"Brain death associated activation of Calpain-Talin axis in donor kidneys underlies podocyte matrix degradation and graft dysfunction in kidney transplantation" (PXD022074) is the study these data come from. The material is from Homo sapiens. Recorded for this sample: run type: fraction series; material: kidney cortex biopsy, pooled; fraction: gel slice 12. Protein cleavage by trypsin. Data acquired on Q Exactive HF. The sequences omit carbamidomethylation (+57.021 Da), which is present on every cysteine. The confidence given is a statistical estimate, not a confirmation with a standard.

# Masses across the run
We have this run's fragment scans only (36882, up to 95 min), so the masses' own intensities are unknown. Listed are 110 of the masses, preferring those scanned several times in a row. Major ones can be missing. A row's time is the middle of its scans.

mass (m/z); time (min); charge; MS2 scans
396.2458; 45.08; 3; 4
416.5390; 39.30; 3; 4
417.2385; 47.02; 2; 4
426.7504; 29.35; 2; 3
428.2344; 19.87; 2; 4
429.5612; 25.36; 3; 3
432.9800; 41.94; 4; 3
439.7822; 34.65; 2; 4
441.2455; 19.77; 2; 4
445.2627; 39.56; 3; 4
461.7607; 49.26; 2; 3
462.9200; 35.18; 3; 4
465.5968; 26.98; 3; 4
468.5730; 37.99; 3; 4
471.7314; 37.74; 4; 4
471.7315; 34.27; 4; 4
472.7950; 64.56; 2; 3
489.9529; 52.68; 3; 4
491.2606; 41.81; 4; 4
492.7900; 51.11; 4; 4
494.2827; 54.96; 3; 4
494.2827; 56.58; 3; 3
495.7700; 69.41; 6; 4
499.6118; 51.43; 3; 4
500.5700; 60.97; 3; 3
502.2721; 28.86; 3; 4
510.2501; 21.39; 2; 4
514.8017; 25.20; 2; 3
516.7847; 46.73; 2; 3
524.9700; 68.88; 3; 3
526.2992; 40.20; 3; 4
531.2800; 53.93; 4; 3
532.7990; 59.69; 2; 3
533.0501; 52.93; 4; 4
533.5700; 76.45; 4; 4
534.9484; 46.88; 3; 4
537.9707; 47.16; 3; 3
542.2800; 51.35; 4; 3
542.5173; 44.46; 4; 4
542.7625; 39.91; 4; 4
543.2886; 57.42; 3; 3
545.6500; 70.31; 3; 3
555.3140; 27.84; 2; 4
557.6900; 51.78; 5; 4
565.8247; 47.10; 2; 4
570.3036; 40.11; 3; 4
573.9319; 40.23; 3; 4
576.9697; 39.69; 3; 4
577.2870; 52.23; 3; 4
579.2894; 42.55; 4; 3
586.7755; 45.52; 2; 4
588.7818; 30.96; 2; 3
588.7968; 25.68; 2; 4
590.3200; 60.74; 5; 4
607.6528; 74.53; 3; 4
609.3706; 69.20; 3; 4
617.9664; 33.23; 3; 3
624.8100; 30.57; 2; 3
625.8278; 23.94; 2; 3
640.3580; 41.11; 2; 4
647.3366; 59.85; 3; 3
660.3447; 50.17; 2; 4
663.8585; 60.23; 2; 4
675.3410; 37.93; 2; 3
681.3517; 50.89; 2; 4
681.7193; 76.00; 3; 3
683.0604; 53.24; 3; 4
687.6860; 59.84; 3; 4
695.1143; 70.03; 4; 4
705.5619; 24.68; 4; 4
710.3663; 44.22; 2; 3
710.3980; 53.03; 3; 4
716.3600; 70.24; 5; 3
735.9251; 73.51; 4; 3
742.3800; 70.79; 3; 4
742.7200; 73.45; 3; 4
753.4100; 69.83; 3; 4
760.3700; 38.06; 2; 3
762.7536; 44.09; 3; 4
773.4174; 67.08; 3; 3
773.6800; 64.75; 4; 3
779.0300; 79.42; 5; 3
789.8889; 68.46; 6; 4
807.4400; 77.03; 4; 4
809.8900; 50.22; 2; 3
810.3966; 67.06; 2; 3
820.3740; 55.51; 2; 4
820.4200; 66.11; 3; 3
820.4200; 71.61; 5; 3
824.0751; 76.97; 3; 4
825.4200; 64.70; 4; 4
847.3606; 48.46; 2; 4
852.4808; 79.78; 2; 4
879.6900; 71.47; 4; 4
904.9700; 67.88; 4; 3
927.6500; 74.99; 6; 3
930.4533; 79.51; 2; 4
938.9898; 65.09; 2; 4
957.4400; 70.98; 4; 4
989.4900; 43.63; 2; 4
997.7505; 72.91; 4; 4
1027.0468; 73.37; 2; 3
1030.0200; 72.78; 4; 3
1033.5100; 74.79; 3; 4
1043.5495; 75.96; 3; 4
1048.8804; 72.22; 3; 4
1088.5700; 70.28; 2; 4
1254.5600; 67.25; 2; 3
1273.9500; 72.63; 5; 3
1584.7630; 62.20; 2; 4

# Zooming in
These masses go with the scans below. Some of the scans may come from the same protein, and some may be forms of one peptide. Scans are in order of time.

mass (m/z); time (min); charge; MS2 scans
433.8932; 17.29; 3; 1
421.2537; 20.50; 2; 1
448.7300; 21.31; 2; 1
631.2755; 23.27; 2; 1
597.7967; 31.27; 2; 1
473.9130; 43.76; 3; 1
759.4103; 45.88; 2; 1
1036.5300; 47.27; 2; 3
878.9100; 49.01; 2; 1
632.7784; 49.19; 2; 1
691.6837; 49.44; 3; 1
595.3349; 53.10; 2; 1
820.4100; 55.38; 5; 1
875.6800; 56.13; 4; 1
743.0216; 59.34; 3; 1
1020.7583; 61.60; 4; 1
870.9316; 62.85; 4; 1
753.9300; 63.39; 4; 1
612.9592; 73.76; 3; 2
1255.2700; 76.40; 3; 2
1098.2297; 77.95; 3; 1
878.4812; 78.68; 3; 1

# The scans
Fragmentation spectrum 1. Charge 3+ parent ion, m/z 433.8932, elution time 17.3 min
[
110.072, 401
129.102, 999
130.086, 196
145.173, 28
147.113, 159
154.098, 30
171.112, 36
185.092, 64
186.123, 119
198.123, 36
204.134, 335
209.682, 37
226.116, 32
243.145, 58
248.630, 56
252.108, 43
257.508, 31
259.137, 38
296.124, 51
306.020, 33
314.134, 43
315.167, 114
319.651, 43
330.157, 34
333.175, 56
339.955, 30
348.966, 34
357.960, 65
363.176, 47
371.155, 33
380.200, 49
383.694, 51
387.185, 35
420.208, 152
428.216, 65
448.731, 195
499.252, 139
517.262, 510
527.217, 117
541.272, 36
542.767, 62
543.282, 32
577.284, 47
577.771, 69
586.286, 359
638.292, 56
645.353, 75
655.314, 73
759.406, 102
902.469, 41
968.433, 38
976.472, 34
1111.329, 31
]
Leading candidate: KSSTHNKPSEGK (very strong)
Fragment annotation: 110.072 is immonium H, 129.102 is y1-H2O, 130.086 is y1-NH3, 147.113 is y1, 185.092 is internal-PS, 186.123 is y2-H2O, 198.123 is b2-H2O, 204.134 is y2, 243.145 is internal-NK, 252.108 is internal-HN, 259.137 is y5++, 296.124 is internal-PSE-H2O, 314.134 is internal-PSE, 315.167 is y3-H2O, 319.651 is b6-NH3++, 333.175 is y3, 371.155 is internal-PSEG, 380.200 is y7++, 383.694 is b7-NH3++, 387.185 is b4-NH3, 420.208 is y4, 428.216 is p-NH3+++, 448.731 is y8++, 499.252 is y9++, 517.262 is y5, 541.272 is b5, 542.767 is y10++, 577.284 is b11++, 577.771 is y11-NH3++, 586.286 is y11++, 638.292 is b6-NH3, 645.353 is y6, 655.314 is b6, 759.406 is y7

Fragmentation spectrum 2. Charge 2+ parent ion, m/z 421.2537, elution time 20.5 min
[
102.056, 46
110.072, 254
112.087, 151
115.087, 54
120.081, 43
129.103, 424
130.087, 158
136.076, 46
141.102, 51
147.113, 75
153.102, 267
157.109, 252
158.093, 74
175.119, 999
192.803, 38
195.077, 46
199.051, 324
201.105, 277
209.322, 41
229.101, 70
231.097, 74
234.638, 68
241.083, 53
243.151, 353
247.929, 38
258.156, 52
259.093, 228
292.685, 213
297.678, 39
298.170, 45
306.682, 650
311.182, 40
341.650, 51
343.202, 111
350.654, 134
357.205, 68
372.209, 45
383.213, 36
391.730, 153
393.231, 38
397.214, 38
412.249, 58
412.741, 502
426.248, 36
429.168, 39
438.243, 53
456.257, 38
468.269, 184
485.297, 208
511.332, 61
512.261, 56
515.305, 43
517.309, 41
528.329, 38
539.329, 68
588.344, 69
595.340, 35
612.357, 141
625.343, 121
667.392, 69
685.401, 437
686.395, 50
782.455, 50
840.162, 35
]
Leading candidate: RPATLQR (very strong)
Fragment annotation: 112.087 is immonium R-NH3, 157.109 is y1-H2O, 158.093 is y1-NH3, 175.119 is y1, 343.202 is y6++, 412.249 is p-H2O++, 412.741 is p-NH3++, 426.248 is b4, 511.332 is a5, 517.309 is y4, 539.329 is b5, 588.344 is y5, 667.392 is b6, 685.401 is y6

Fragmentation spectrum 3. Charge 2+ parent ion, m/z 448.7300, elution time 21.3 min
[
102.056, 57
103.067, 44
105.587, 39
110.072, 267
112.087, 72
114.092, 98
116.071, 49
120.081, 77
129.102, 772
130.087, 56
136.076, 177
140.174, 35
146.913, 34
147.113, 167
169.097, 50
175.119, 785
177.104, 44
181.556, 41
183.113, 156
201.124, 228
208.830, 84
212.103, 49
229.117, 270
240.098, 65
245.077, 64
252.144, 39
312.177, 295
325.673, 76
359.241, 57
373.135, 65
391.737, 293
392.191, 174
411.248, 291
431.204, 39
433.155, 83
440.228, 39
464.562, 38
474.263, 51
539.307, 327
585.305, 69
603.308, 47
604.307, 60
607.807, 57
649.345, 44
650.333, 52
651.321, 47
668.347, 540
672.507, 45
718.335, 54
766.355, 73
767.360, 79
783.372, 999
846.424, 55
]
Leading candidate: IDEQVHR (strong)
Fragment annotation: 102.056 is immonium E, 110.072 is immonium H, 112.087 is immonium R-NH3, 175.119 is y1, 201.124 is a2, 229.117 is b2, 245.077 is internal-DE, 312.177 is y2, 325.673 is y5-H2O++, 373.135 is internal-DEQ, 392.191 is y6++, 411.248 is y3, 539.307 is y4, 650.333 is y5-H2O, 651.321 is y5-NH3, 668.347 is y5, 766.355 is y6-NH3, 783.372 is y6

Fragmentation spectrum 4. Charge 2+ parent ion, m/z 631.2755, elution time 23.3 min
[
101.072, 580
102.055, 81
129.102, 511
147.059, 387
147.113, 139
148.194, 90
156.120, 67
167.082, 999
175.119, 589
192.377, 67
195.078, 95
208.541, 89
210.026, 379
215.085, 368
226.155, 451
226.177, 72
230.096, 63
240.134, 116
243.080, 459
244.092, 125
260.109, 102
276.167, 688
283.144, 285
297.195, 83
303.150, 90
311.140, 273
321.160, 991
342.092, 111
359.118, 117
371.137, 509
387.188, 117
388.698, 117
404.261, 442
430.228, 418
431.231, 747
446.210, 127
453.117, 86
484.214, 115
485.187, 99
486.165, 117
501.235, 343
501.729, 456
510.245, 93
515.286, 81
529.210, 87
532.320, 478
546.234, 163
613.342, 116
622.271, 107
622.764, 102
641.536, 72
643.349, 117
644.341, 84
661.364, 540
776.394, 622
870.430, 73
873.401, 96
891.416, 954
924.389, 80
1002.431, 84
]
Leading candidate: [Gln->pyro-Glu]-QMQDDEQKTR (very strong)
Fragment annotation: 101.072 is immonium Q, 102.055 is immonium E, 175.119 is y1, 215.085 is a2, 243.080 is b2, 244.092 is internal-QD, 276.167 is y2, 359.118 is internal-QDD, 371.137 is b3, 388.698 is y6++, 404.261 is y3, 446.210 is y7++, 485.187 is b8-NH3++, 486.165 is b4, 501.235 is y8-H2O++, 501.729 is y8-NH3++, 510.245 is y8++, 515.286 is y4-NH3, 532.320 is y4, 622.271 is p-H2O++, 622.764 is p-NH3++, 643.349 is y5-H2O, 644.341 is y5-NH3, 661.364 is y5, 776.394 is y6, 873.401 is y7-H2O, 891.416 is y7

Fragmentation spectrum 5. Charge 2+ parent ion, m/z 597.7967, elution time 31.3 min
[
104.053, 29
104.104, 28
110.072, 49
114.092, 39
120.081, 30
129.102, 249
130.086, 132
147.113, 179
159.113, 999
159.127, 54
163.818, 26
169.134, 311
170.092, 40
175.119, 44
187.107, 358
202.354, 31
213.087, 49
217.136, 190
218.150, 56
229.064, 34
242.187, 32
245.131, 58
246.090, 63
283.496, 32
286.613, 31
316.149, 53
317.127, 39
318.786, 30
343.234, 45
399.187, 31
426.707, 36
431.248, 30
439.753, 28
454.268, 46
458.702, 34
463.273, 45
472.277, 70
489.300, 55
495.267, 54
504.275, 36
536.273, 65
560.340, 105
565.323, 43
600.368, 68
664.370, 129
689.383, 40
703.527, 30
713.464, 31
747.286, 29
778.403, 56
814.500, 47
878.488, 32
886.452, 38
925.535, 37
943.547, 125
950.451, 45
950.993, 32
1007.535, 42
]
Leading candidate: IMNM[Oxidation]EAGTLAK (very strong)
Fragment annotation: 104.053 is immonium M, 129.102 is y1-H2O, 130.086 is y1-NH3, 147.113 is y1, 217.136 is a2, 218.150 is y2, 245.131 is b2, 472.277 is y5-NH3, 489.300 is y5, 560.340 is y6, 689.383 is y7, 950.451 is y9

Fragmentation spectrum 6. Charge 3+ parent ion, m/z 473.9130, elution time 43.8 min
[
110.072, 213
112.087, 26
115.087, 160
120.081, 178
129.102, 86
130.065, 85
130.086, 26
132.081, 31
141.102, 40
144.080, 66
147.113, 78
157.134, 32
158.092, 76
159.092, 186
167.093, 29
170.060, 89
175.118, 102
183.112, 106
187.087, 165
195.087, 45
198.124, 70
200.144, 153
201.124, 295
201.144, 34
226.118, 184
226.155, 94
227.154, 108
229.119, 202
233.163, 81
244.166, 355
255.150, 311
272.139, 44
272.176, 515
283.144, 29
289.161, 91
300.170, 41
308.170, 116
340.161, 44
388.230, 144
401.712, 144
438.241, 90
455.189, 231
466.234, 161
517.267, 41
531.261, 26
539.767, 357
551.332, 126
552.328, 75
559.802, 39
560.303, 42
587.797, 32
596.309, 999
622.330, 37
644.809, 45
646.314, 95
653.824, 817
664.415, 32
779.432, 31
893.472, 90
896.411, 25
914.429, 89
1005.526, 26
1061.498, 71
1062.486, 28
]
Leading candidate: IDLFEREEVGGR (very strong)
Fragment annotation: 112.087 is immonium R-NH3, 120.081 is immonium F, 158.092 is y1-NH3, 175.118 is y1, 201.124 is a2, 229.119 is b2, 289.161 is y3, 388.230 is y4, 401.712 is y7++, 466.234 is y8++, 517.267 is y5, 539.767 is y9++, 587.797 is y10-NH3++, 596.309 is y10++, 646.314 is y6, 653.824 is y11++, 914.429 is y8-NH3, 1061.498 is y9-NH3

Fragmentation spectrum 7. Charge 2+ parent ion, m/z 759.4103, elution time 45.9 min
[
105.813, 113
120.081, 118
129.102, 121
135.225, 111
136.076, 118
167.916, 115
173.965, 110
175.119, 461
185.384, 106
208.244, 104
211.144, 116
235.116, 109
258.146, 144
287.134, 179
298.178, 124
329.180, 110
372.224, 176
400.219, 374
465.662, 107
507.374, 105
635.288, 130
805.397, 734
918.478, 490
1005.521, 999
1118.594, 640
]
Leading candidate: AASGLLSIGLCKGDR (very strong)
Fragment annotation: 175.119 is y1, 258.146 is internal-SGL, 287.134 is b4, 329.180 is internal-ASGL, 372.224 is a5, 400.219 is b5, 635.288 is y5, 805.397 is y7, 918.478 is y8, 1005.521 is y9, 1118.594 is y10

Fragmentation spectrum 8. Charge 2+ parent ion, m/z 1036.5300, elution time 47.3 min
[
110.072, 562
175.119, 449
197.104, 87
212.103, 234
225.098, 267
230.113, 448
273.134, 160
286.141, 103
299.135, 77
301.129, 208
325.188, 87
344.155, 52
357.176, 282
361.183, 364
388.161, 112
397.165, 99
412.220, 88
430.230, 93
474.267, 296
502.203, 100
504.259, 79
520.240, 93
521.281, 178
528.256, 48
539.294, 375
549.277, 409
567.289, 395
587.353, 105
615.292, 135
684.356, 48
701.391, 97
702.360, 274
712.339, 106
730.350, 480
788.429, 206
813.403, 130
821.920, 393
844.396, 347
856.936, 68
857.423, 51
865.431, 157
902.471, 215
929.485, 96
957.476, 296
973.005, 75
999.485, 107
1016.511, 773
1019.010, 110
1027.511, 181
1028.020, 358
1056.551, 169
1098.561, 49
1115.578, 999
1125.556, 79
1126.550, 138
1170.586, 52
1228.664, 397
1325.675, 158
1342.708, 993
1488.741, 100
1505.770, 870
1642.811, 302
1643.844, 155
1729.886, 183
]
Leading candidate: GATLSHYNIVNNSNILGER (very strong)
Fragment annotation: 110.072 is immonium H, 175.119 is y1, 197.104 is internal-SH-CO, 212.103 is b3-H2O, 225.098 is internal-SH, 230.113 is b3, 273.134 is internal-HY-CO, 301.129 is internal-HY, 325.188 is b4-H2O, 344.155 is y3-NH3, 361.183 is y3, 388.161 is internal-SHY, 412.220 is b5-H2O, 430.230 is b5, 474.267 is y4, 502.203 is internal-SHYN, 528.256 is internal-HYNI, 539.294 is a6, 549.277 is b6-H2O, 567.289 is b6, 587.353 is y5, 701.391 is y6, 702.360 is a7, 712.339 is b7-H2O, 730.350 is b7, 788.429 is y7, 813.403 is y14-NH3++, 821.920 is y14++, 844.396 is b8, 865.431 is y15++, 902.471 is y8, 929.485 is a9, 957.476 is b9, 999.485 is y9-NH3, 1016.511 is y9, 1027.511 is p-H2O++, 1028.020 is p-NH3++, 1056.551 is b10, 1098.561 is y10-NH3, 1115.578 is y10, 1170.586 is b11, 1228.664 is y11, 1325.675 is y12-NH3, 1342.708 is y12, 1488.741 is y13-NH3, 1505.770 is y13, 1642.811 is y14

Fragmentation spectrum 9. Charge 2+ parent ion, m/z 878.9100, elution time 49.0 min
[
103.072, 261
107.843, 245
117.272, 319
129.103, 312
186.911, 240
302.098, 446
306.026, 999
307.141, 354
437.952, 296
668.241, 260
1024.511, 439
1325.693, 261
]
Leading candidate: DGEETTVEEIKAFCK at M+1 (strong)
Fragment annotation: 129.103 is y1-H2O, 302.098 is b3, 307.141 is y2, 1024.511 is y8, 1325.693 is y11

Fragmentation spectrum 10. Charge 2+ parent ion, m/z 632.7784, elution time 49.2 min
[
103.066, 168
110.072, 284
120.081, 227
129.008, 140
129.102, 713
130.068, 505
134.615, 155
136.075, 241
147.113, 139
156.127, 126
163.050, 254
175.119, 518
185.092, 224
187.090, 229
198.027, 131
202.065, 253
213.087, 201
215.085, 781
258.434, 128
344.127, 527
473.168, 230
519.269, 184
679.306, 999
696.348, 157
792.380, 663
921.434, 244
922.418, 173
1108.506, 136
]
Leading candidate: [Delta:H(2)C(2)]-MGEEICACIR (strong)
Fragment annotation: 130.068 is a1, 175.119 is y1, 187.090 is a2, 215.085 is b2, 344.127 is b3, 473.168 is b4, 519.269 is y4, 679.306 is y5, 792.380 is y6, 921.434 is y7

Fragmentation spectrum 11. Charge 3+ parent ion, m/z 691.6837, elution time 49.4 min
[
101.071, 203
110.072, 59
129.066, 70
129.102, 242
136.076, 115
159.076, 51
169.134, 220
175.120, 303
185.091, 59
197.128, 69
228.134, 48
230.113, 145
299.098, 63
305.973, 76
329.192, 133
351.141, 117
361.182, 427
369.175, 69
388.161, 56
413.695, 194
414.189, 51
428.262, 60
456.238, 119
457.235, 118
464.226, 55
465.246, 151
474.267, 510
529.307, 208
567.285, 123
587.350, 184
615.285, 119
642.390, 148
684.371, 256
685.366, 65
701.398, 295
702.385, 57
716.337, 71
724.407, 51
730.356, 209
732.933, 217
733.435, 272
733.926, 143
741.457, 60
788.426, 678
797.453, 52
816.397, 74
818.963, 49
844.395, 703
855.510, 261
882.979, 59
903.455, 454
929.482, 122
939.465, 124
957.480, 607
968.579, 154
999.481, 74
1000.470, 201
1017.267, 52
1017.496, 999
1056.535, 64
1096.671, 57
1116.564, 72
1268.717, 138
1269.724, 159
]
Compared with scan 8, the neutral mass is about 0.98 Da heavier. Recurring here: scan 8's b8, b9, y1, y3, y4, y5, y6 and y7. Moved by the same mass: scan 8's y8 to 903.455, y9 to 1017.496, y10 to 1116.564.
Leading candidate: GATLSHYNIVNN[Deamidated]SNILGER (very strong)
Fragment annotation: 101.071 is a2, 110.072 is immonium H, 129.066 is b2, 136.076 is immonium Y, 175.120 is y1, 228.134 is internal-NI, 230.113 is b3, 361.182 is y3, 388.161 is internal-SHY, 413.695 is b8-H2O++, 414.189 is b8-NH3++, 457.235 is y4-NH3, 474.267 is y4, 567.285 is b6, 587.350 is y5, 684.371 is y6-NH3, 701.398 is y6, 730.356 is b7, 788.426 is y7, 816.397 is a8, 844.395 is b8, 903.455 is y8, 929.482 is a9, 939.465 is b9-H2O, 957.480 is b9, 999.481 is y9-H2O, 1000.470 is y9-NH3, 1017.496 is y9, 1116.564 is y10

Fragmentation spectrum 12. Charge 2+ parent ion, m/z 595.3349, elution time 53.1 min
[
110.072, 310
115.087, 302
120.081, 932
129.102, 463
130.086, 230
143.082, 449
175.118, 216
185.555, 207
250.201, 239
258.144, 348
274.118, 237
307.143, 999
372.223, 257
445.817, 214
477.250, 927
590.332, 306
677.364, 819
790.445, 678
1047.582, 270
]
Against scan 7, this peptide measures about 328.15 Da lighter. Moved by the same mass: that scan's y5 to 307.143 (y2 here), y7 to 477.250 (y4 here), y8 to 590.332 (y5 here), y9 to 677.364 (y6 here), y10 to 790.445 (y7 here).
Leading candidate: AASGLLSIGLCK (very strong)
Fragment annotation: 115.087 is a2, 129.102 is y1-H2O, 130.086 is y1-NH3, 143.082 is b2, 258.144 is internal-SGL, 307.143 is y2, 477.250 is y4, 590.332 is y5, 677.364 is y6, 790.445 is y7, 1047.582 is y10

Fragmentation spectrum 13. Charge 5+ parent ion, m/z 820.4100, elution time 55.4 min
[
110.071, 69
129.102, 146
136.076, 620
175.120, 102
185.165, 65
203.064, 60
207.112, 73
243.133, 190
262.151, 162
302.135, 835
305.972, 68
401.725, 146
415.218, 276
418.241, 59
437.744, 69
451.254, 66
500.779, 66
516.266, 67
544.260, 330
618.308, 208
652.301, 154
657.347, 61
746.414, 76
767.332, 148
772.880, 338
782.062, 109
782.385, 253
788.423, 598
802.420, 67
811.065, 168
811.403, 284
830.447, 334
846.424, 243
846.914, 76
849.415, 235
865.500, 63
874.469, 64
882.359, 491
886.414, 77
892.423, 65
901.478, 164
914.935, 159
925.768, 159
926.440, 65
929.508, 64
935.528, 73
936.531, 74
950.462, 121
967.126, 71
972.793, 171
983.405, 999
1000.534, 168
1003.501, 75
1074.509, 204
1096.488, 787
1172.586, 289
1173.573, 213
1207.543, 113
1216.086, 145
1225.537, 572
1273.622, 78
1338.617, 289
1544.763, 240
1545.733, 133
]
Leading candidate: INM[Oxidation]KDLVVAYGTTENSPVTFAHFPEDTVEQKAESVGR at M+2 (moderate); alternatively INM[Oxidation]KDLVVAYGTTEN[Deamidated]SPVTFAHFPEDTVEQKAESVGR at M+1 (very weak)
Fragment annotation for the leading candidate: 110.071 is immonium H, 136.076 is immonium Y, 175.120 is y1, 243.133 is b4-H2O++, 418.241 is y4, 437.744 is y8++, 500.779 is b9++, 618.308 is y6, 746.414 is y7, 772.880 is y14++, 782.062 is y21+++, 811.065 is y22+++, 811.403 is y22+++ isotope, 830.447 is b7, 846.424 is y15++, 874.469 is y8, 914.935 is y16++, 925.768 is y25+++, 929.508 is b8, 950.462 is y17++, 1000.534 is b9, 1003.501 is y9, 1074.509 is y19++, 1172.586 is y21++, 1216.086 is y22++, 1544.763 is y14

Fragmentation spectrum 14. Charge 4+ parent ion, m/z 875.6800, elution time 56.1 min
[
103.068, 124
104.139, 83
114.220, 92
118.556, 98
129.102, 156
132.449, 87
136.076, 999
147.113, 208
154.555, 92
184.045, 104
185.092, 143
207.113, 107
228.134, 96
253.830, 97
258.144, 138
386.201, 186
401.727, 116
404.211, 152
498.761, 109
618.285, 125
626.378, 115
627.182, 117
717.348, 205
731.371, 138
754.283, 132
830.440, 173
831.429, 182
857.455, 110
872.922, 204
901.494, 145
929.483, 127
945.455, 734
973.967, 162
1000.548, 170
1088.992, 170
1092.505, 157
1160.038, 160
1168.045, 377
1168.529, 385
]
Leading candidate: INM[Oxidation]KDLVVAYGTTEN[Deamidated]SPVTFAHFPEDTVEQK at M+2 (moderate); alternatively INM[Oxidation]KDLVVAYGTTENSPVTFAHFPEDTVEQK at M+3 (very weak)
Fragment annotation for the leading candidate: 129.102 is y1-H2O, 136.076 is immonium Y, 147.113 is y1, 185.092 is internal-SP, 228.134 is b2, 258.144 is y2-NH3, 386.201 is y3-H2O, 404.211 is y3, 618.285 is b5, 731.371 is b6, 830.440 is b7, 872.922 is y15++, 945.455 is y8, 973.967 is y17++, 1000.548 is b9, 1088.992 is y19++, 1092.505 is y9, 1168.045 is y21++

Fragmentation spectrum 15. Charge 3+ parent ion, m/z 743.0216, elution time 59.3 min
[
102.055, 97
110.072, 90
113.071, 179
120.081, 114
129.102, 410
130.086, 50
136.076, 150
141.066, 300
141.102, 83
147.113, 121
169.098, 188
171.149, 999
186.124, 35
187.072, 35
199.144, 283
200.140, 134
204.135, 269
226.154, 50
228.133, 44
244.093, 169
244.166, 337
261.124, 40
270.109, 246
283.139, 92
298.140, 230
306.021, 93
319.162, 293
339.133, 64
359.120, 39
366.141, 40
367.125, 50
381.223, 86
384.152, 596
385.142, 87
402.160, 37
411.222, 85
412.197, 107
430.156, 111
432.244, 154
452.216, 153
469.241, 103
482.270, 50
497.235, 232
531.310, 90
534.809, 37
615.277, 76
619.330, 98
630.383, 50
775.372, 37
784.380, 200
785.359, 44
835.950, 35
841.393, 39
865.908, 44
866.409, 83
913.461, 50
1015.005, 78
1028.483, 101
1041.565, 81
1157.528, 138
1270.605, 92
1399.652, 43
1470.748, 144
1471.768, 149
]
Leading candidate: [Delta:H(2)C(2)]-GGENIYPAELEDFFHTHPK (strong)
Fragment annotation: 102.055 is immonium E, 110.072 is immonium H, 113.071 is a2, 120.081 is immonium F, 129.102 is y1-H2O, 130.086 is y1-NH3, 136.076 is immonium Y, 141.066 is b2, 147.113 is y1, 226.154 is y2-H2O, 244.166 is y2, 270.109 is b3, 298.140 is internal-PAE, 366.141 is b4-H2O, 367.125 is b4-NH3, 381.223 is y3, 384.152 is b4, 411.222 is internal-PAEL, 469.241 is a5, 482.270 is y4, 497.235 is b5, 619.330 is y5, 775.372 is y13-H2O++, 784.380 is y13++, 865.908 is y14++, 866.409 is y14++ isotope, 913.461 is y7, 1028.483 is y8, 1157.528 is y9, 1270.605 is y10, 1399.652 is y11

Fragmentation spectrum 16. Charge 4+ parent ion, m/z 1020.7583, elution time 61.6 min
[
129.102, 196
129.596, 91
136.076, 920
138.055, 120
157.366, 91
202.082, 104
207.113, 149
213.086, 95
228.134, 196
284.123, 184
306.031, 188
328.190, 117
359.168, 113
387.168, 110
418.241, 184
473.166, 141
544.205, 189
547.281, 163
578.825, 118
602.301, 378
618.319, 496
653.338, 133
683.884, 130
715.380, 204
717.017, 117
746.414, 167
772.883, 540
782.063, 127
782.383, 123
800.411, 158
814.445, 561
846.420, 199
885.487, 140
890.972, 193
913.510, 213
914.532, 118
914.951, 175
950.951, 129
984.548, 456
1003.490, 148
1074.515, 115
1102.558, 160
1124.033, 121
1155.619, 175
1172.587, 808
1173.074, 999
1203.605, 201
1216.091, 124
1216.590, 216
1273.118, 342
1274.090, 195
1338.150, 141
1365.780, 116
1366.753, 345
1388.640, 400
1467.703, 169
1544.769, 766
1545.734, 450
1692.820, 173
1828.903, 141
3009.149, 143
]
Leading candidate: INMKDLVVAYGTTENSPVTFAHFPEDTVEQKAESVGR (very strong)
Fragment annotation: 136.076 is immonium Y, 202.082 is internal-NS, 228.134 is b2, 359.168 is b3, 418.241 is y4, 547.281 is y5, 602.301 is b5, 618.319 is y6, 653.338 is b12++, 715.380 is b6, 746.414 is y7, 772.883 is y14++, 782.063 is y21+++, 814.445 is b7, 846.420 is y15++, 913.510 is b8, 914.951 is y16++, 984.548 is b9, 1074.515 is y19++, 1172.587 is y21++, 1216.091 is y22++, 1216.590 is y22++ isotope, 1273.118 is y23++, 1544.769 is y14, 1828.903 is y16

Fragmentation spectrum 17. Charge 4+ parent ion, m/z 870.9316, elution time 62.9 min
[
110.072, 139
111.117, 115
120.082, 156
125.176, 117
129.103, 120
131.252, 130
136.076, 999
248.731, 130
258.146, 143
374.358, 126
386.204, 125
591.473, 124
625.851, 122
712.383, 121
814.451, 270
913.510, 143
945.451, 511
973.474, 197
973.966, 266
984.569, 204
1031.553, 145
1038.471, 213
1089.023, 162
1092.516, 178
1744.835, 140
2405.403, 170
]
Relative to scan 16, this peptide measures about 599.31 Da lighter. Recurring here: scan 16's b7, b8 and b9. Shifted by that mass, divided by the ion's charge: that scan's y14 to 945.451 (y8 here), y23++ to 973.474 (y17++ here).
Leading candidate: INMKDLVVAYGTTENSPVTFAHFPEDTVEQK (weak)
Fragment annotation: 110.072 is immonium H, 120.082 is immonium F, 129.103 is y1-H2O, 136.076 is immonium Y, 258.146 is y2-NH3, 386.204 is y3-H2O, 814.451 is b7, 913.510 is b8, 945.451 is y8, 973.474 is y17++, 984.569 is b9, 1092.516 is y9, 1744.835 is y15

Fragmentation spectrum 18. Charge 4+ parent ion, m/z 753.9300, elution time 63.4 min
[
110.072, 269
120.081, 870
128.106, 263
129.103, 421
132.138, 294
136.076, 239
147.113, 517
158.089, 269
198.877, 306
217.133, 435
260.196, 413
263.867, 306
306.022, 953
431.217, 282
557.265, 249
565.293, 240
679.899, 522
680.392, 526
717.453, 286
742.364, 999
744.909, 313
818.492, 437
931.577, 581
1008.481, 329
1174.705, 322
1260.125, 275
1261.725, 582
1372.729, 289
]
Leading candidate: HLEVLNVSENKLKFPSGSVLTGTLSVLK at M+3 (weak); alternatively HLEVLNVSEN[Deamidated]KLKFPSGSVLTGTLSVLK at M+2 (very weak); alternatively HLEVLN[Deamidated]VSENKLKFPSGSVLTGTLSVLK at M+2 (very weak)
Fragment annotation for the leading candidate: 110.072 is immonium H, 120.081 is immonium F, 129.103 is y1-H2O, 147.113 is y1, 260.196 is y2, 679.899 is y14++, 717.453 is y7, 744.909 is y15-NH3++, 818.492 is y8, 931.577 is y9, 1174.705 is y12, 1261.725 is y13

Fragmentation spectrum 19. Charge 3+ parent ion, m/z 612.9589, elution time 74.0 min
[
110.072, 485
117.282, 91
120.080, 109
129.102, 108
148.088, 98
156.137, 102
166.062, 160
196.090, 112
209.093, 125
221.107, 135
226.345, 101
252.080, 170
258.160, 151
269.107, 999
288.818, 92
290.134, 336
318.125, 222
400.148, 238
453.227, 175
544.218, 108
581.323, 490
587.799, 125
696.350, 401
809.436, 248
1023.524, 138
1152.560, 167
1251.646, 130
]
Leading candidate: MHMWVEDVLDKFMR (very strong)
Fragment annotation: 110.072 is immonium H, 120.080 is immonium F, 269.107 is b2, 290.134 is internal-MW-CO, 318.125 is internal-MW, 400.148 is b3, 453.227 is y3, 581.323 is y4, 696.350 is y5, 809.436 is y6, 1023.524 is y8, 1152.560 is y9, 1251.646 is y10

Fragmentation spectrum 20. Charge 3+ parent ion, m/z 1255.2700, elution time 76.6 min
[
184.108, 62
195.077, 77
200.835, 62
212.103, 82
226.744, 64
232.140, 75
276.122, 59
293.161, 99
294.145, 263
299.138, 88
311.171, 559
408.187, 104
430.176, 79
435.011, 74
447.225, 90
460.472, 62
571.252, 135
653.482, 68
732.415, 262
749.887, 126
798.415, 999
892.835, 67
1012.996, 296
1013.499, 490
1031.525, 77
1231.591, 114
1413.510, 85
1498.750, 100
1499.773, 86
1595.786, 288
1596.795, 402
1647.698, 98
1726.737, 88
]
Leading candidate: no confident match

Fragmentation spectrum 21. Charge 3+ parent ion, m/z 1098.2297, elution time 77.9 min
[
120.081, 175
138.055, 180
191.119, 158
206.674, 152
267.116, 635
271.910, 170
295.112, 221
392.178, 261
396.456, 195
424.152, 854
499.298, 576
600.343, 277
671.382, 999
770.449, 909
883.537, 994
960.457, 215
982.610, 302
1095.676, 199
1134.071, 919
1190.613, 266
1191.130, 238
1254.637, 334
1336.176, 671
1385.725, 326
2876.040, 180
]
Leading candidate: MYEVVYQIGTETRSDFYDIVLVATPLNR (strong)
Fragment annotation: 120.081 is immonium F, 267.116 is a2, 295.112 is b2, 392.178 is internal-YEV, 424.152 is b3, 499.298 is y4, 600.343 is y5, 671.382 is y6, 770.449 is y7, 883.537 is y8, 960.457 is b16++, 982.610 is y9, 1095.676 is y10, 1134.071 is y20++, 1190.613 is y21++, 1254.637 is y22++, 1336.176 is y23++, 1385.725 is y24++

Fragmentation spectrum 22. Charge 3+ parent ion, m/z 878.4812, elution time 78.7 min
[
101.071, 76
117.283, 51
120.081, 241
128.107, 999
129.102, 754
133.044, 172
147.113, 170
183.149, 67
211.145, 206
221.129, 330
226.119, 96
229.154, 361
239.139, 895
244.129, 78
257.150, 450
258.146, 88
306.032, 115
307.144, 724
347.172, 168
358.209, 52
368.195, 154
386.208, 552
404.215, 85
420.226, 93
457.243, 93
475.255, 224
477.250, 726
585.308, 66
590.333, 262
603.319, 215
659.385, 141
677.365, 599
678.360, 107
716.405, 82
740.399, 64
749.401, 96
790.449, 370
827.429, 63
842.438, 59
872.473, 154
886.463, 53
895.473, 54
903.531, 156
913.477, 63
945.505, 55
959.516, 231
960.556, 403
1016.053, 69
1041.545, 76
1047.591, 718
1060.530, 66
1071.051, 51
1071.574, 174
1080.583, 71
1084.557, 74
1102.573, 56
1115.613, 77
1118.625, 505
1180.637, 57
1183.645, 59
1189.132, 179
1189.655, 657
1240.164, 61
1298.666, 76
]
Against scan 12, the neutral mass is about 1443.77 Da heavier. The peaks in common include that scan's y2, y4, y5, y6, y7 and y10.
Leading candidate: [Acetyl]-LTFAQLKEEVDKAASGLLSIGLCK (moderate)
Fragment annotation: 101.071 is immonium Q, 120.081 is immonium F, 128.107 is a1, 129.102 is y1-H2O, 133.044 is immonium C(cam), 147.113 is y1, 229.154 is a2, 239.139 is b2-H2O, 244.129 is internal-DK, 257.150 is b2, 258.146 is internal-KE, 307.144 is y2, 347.172 is internal-FAQ, 358.209 is internal-KAAS, 386.208 is b3-H2O, 404.215 is b3, 420.226 is y3, 457.243 is b4-H2O, 475.255 is b4, 477.250 is y4, 585.308 is b5-H2O, 590.333 is y5, 603.319 is b5, 659.385 is y13++, 677.365 is y6, 716.405 is b6, 749.401 is b13-H2O++, 790.449 is y7, 872.473 is p-H2O+++, 886.463 is y17-H2O++, 895.473 is y17++, 903.531 is y8, 913.477 is b17-H2O++, 959.516 is y18++, 960.556 is y9, 1016.053 is y19++, 1047.591 is y10, 1071.574 is y20-NH3++, 1084.557 is b9-H2O, 1102.573 is b9, 1115.613 is y21++, 1118.625 is y11, 1180.637 is y22-NH3++, 1183.645 is b10-H2O, 1189.132 is y22++, 1189.655 is y12, 1298.666 is b11-H2O

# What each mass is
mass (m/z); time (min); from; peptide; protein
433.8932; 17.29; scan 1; KSSTHNKPSEGK; SPATS2L
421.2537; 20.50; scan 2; RPATLQR; TBC1D22A
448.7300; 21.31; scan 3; IDEQVHR; TBC1D22A (or a close relative)
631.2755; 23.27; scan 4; [Gln->pyro-Glu]-QMQDDEQKTR; PALM
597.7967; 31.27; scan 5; IMNM[Oxidation]EAGTLAK; ACSF2
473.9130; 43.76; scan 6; IDLFEREEVGGR; PCYOX1
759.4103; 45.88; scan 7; AASGLLSIGLCKGDR; ACSF2
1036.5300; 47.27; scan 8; GATLSHYNIVNNSNILGER; ACSF2
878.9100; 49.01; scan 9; DGEETTVEEIKAFCK at M+1; ACSF2
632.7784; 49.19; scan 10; [Delta:H(2)C(2)]-MGEEICACIR; ACSF2
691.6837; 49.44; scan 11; GATLSHYNIVNN[Deamidated]SNILGER; ACSF2
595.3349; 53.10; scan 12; AASGLLSIGLCK; ACSF2
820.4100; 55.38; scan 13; INM[Oxidation]KDLVVAYGTTENSPVTFAHFPEDTVEQKAESVGR at M+2 (uncertain); ACSF2
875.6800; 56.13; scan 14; INM[Oxidation]KDLVVAYGTTEN[Deamidated]SPVTFAHFPEDTVEQK at M+2 (uncertain); ACSF2
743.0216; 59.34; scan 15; [Delta:H(2)C(2)]-GGENIYPAELEDFFHTHPK; ACSF2
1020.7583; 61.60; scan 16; INMKDLVVAYGTTENSPVTFAHFPEDTVEQKAESVGR; ACSF2
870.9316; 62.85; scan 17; INMKDLVVAYGTTENSPVTFAHFPEDTVEQK (uncertain); ACSF2, if the peptide is right
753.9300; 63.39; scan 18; HLEVLNVSENKLKFPSGSVLTGTLSVLK at M+3 (uncertain); TBCE
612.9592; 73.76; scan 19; MHMWVEDVLDKFMR; PCYOX1
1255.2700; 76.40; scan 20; unknown; -
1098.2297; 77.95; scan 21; MYEVVYQIGTETRSDFYDIVLVATPLNR; PCYOX1
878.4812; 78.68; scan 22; [Acetyl]-LTFAQLKEEVDKAASGLLSIGLCK (uncertain); ACSF2, if the peptide is right

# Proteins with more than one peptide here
- Scans 2 and 3: 2 peptides of TBC1 domain family member 22A (TBC1D22A, Q8WUA7). These scans cover residues 246-252 and 399-405 of its 517 residues. 1 of the peptides could also come from a close relative.
- Scans 5, 7, 8, 9, 10, 11, 12, 13, 14, 15 and 16: 9 peptides of Medium-chain acyl-CoA ligase ACSF2, mitochondrial (ACSF2, Q96CM8). These scans cover residues 112-126, 272-290, 399-435, 444-454, 516-534, 548-557 and 560-574 of its 615 residues. Scans 17 and 22 may belong here too.
- Scans 6, 19 and 21: 3 peptides of Prenylcysteine oxidase 1 (PCYOX1, Q9UHG3). These scans cover residues 63-74, 152-165 and 292-319 of its 505 residues.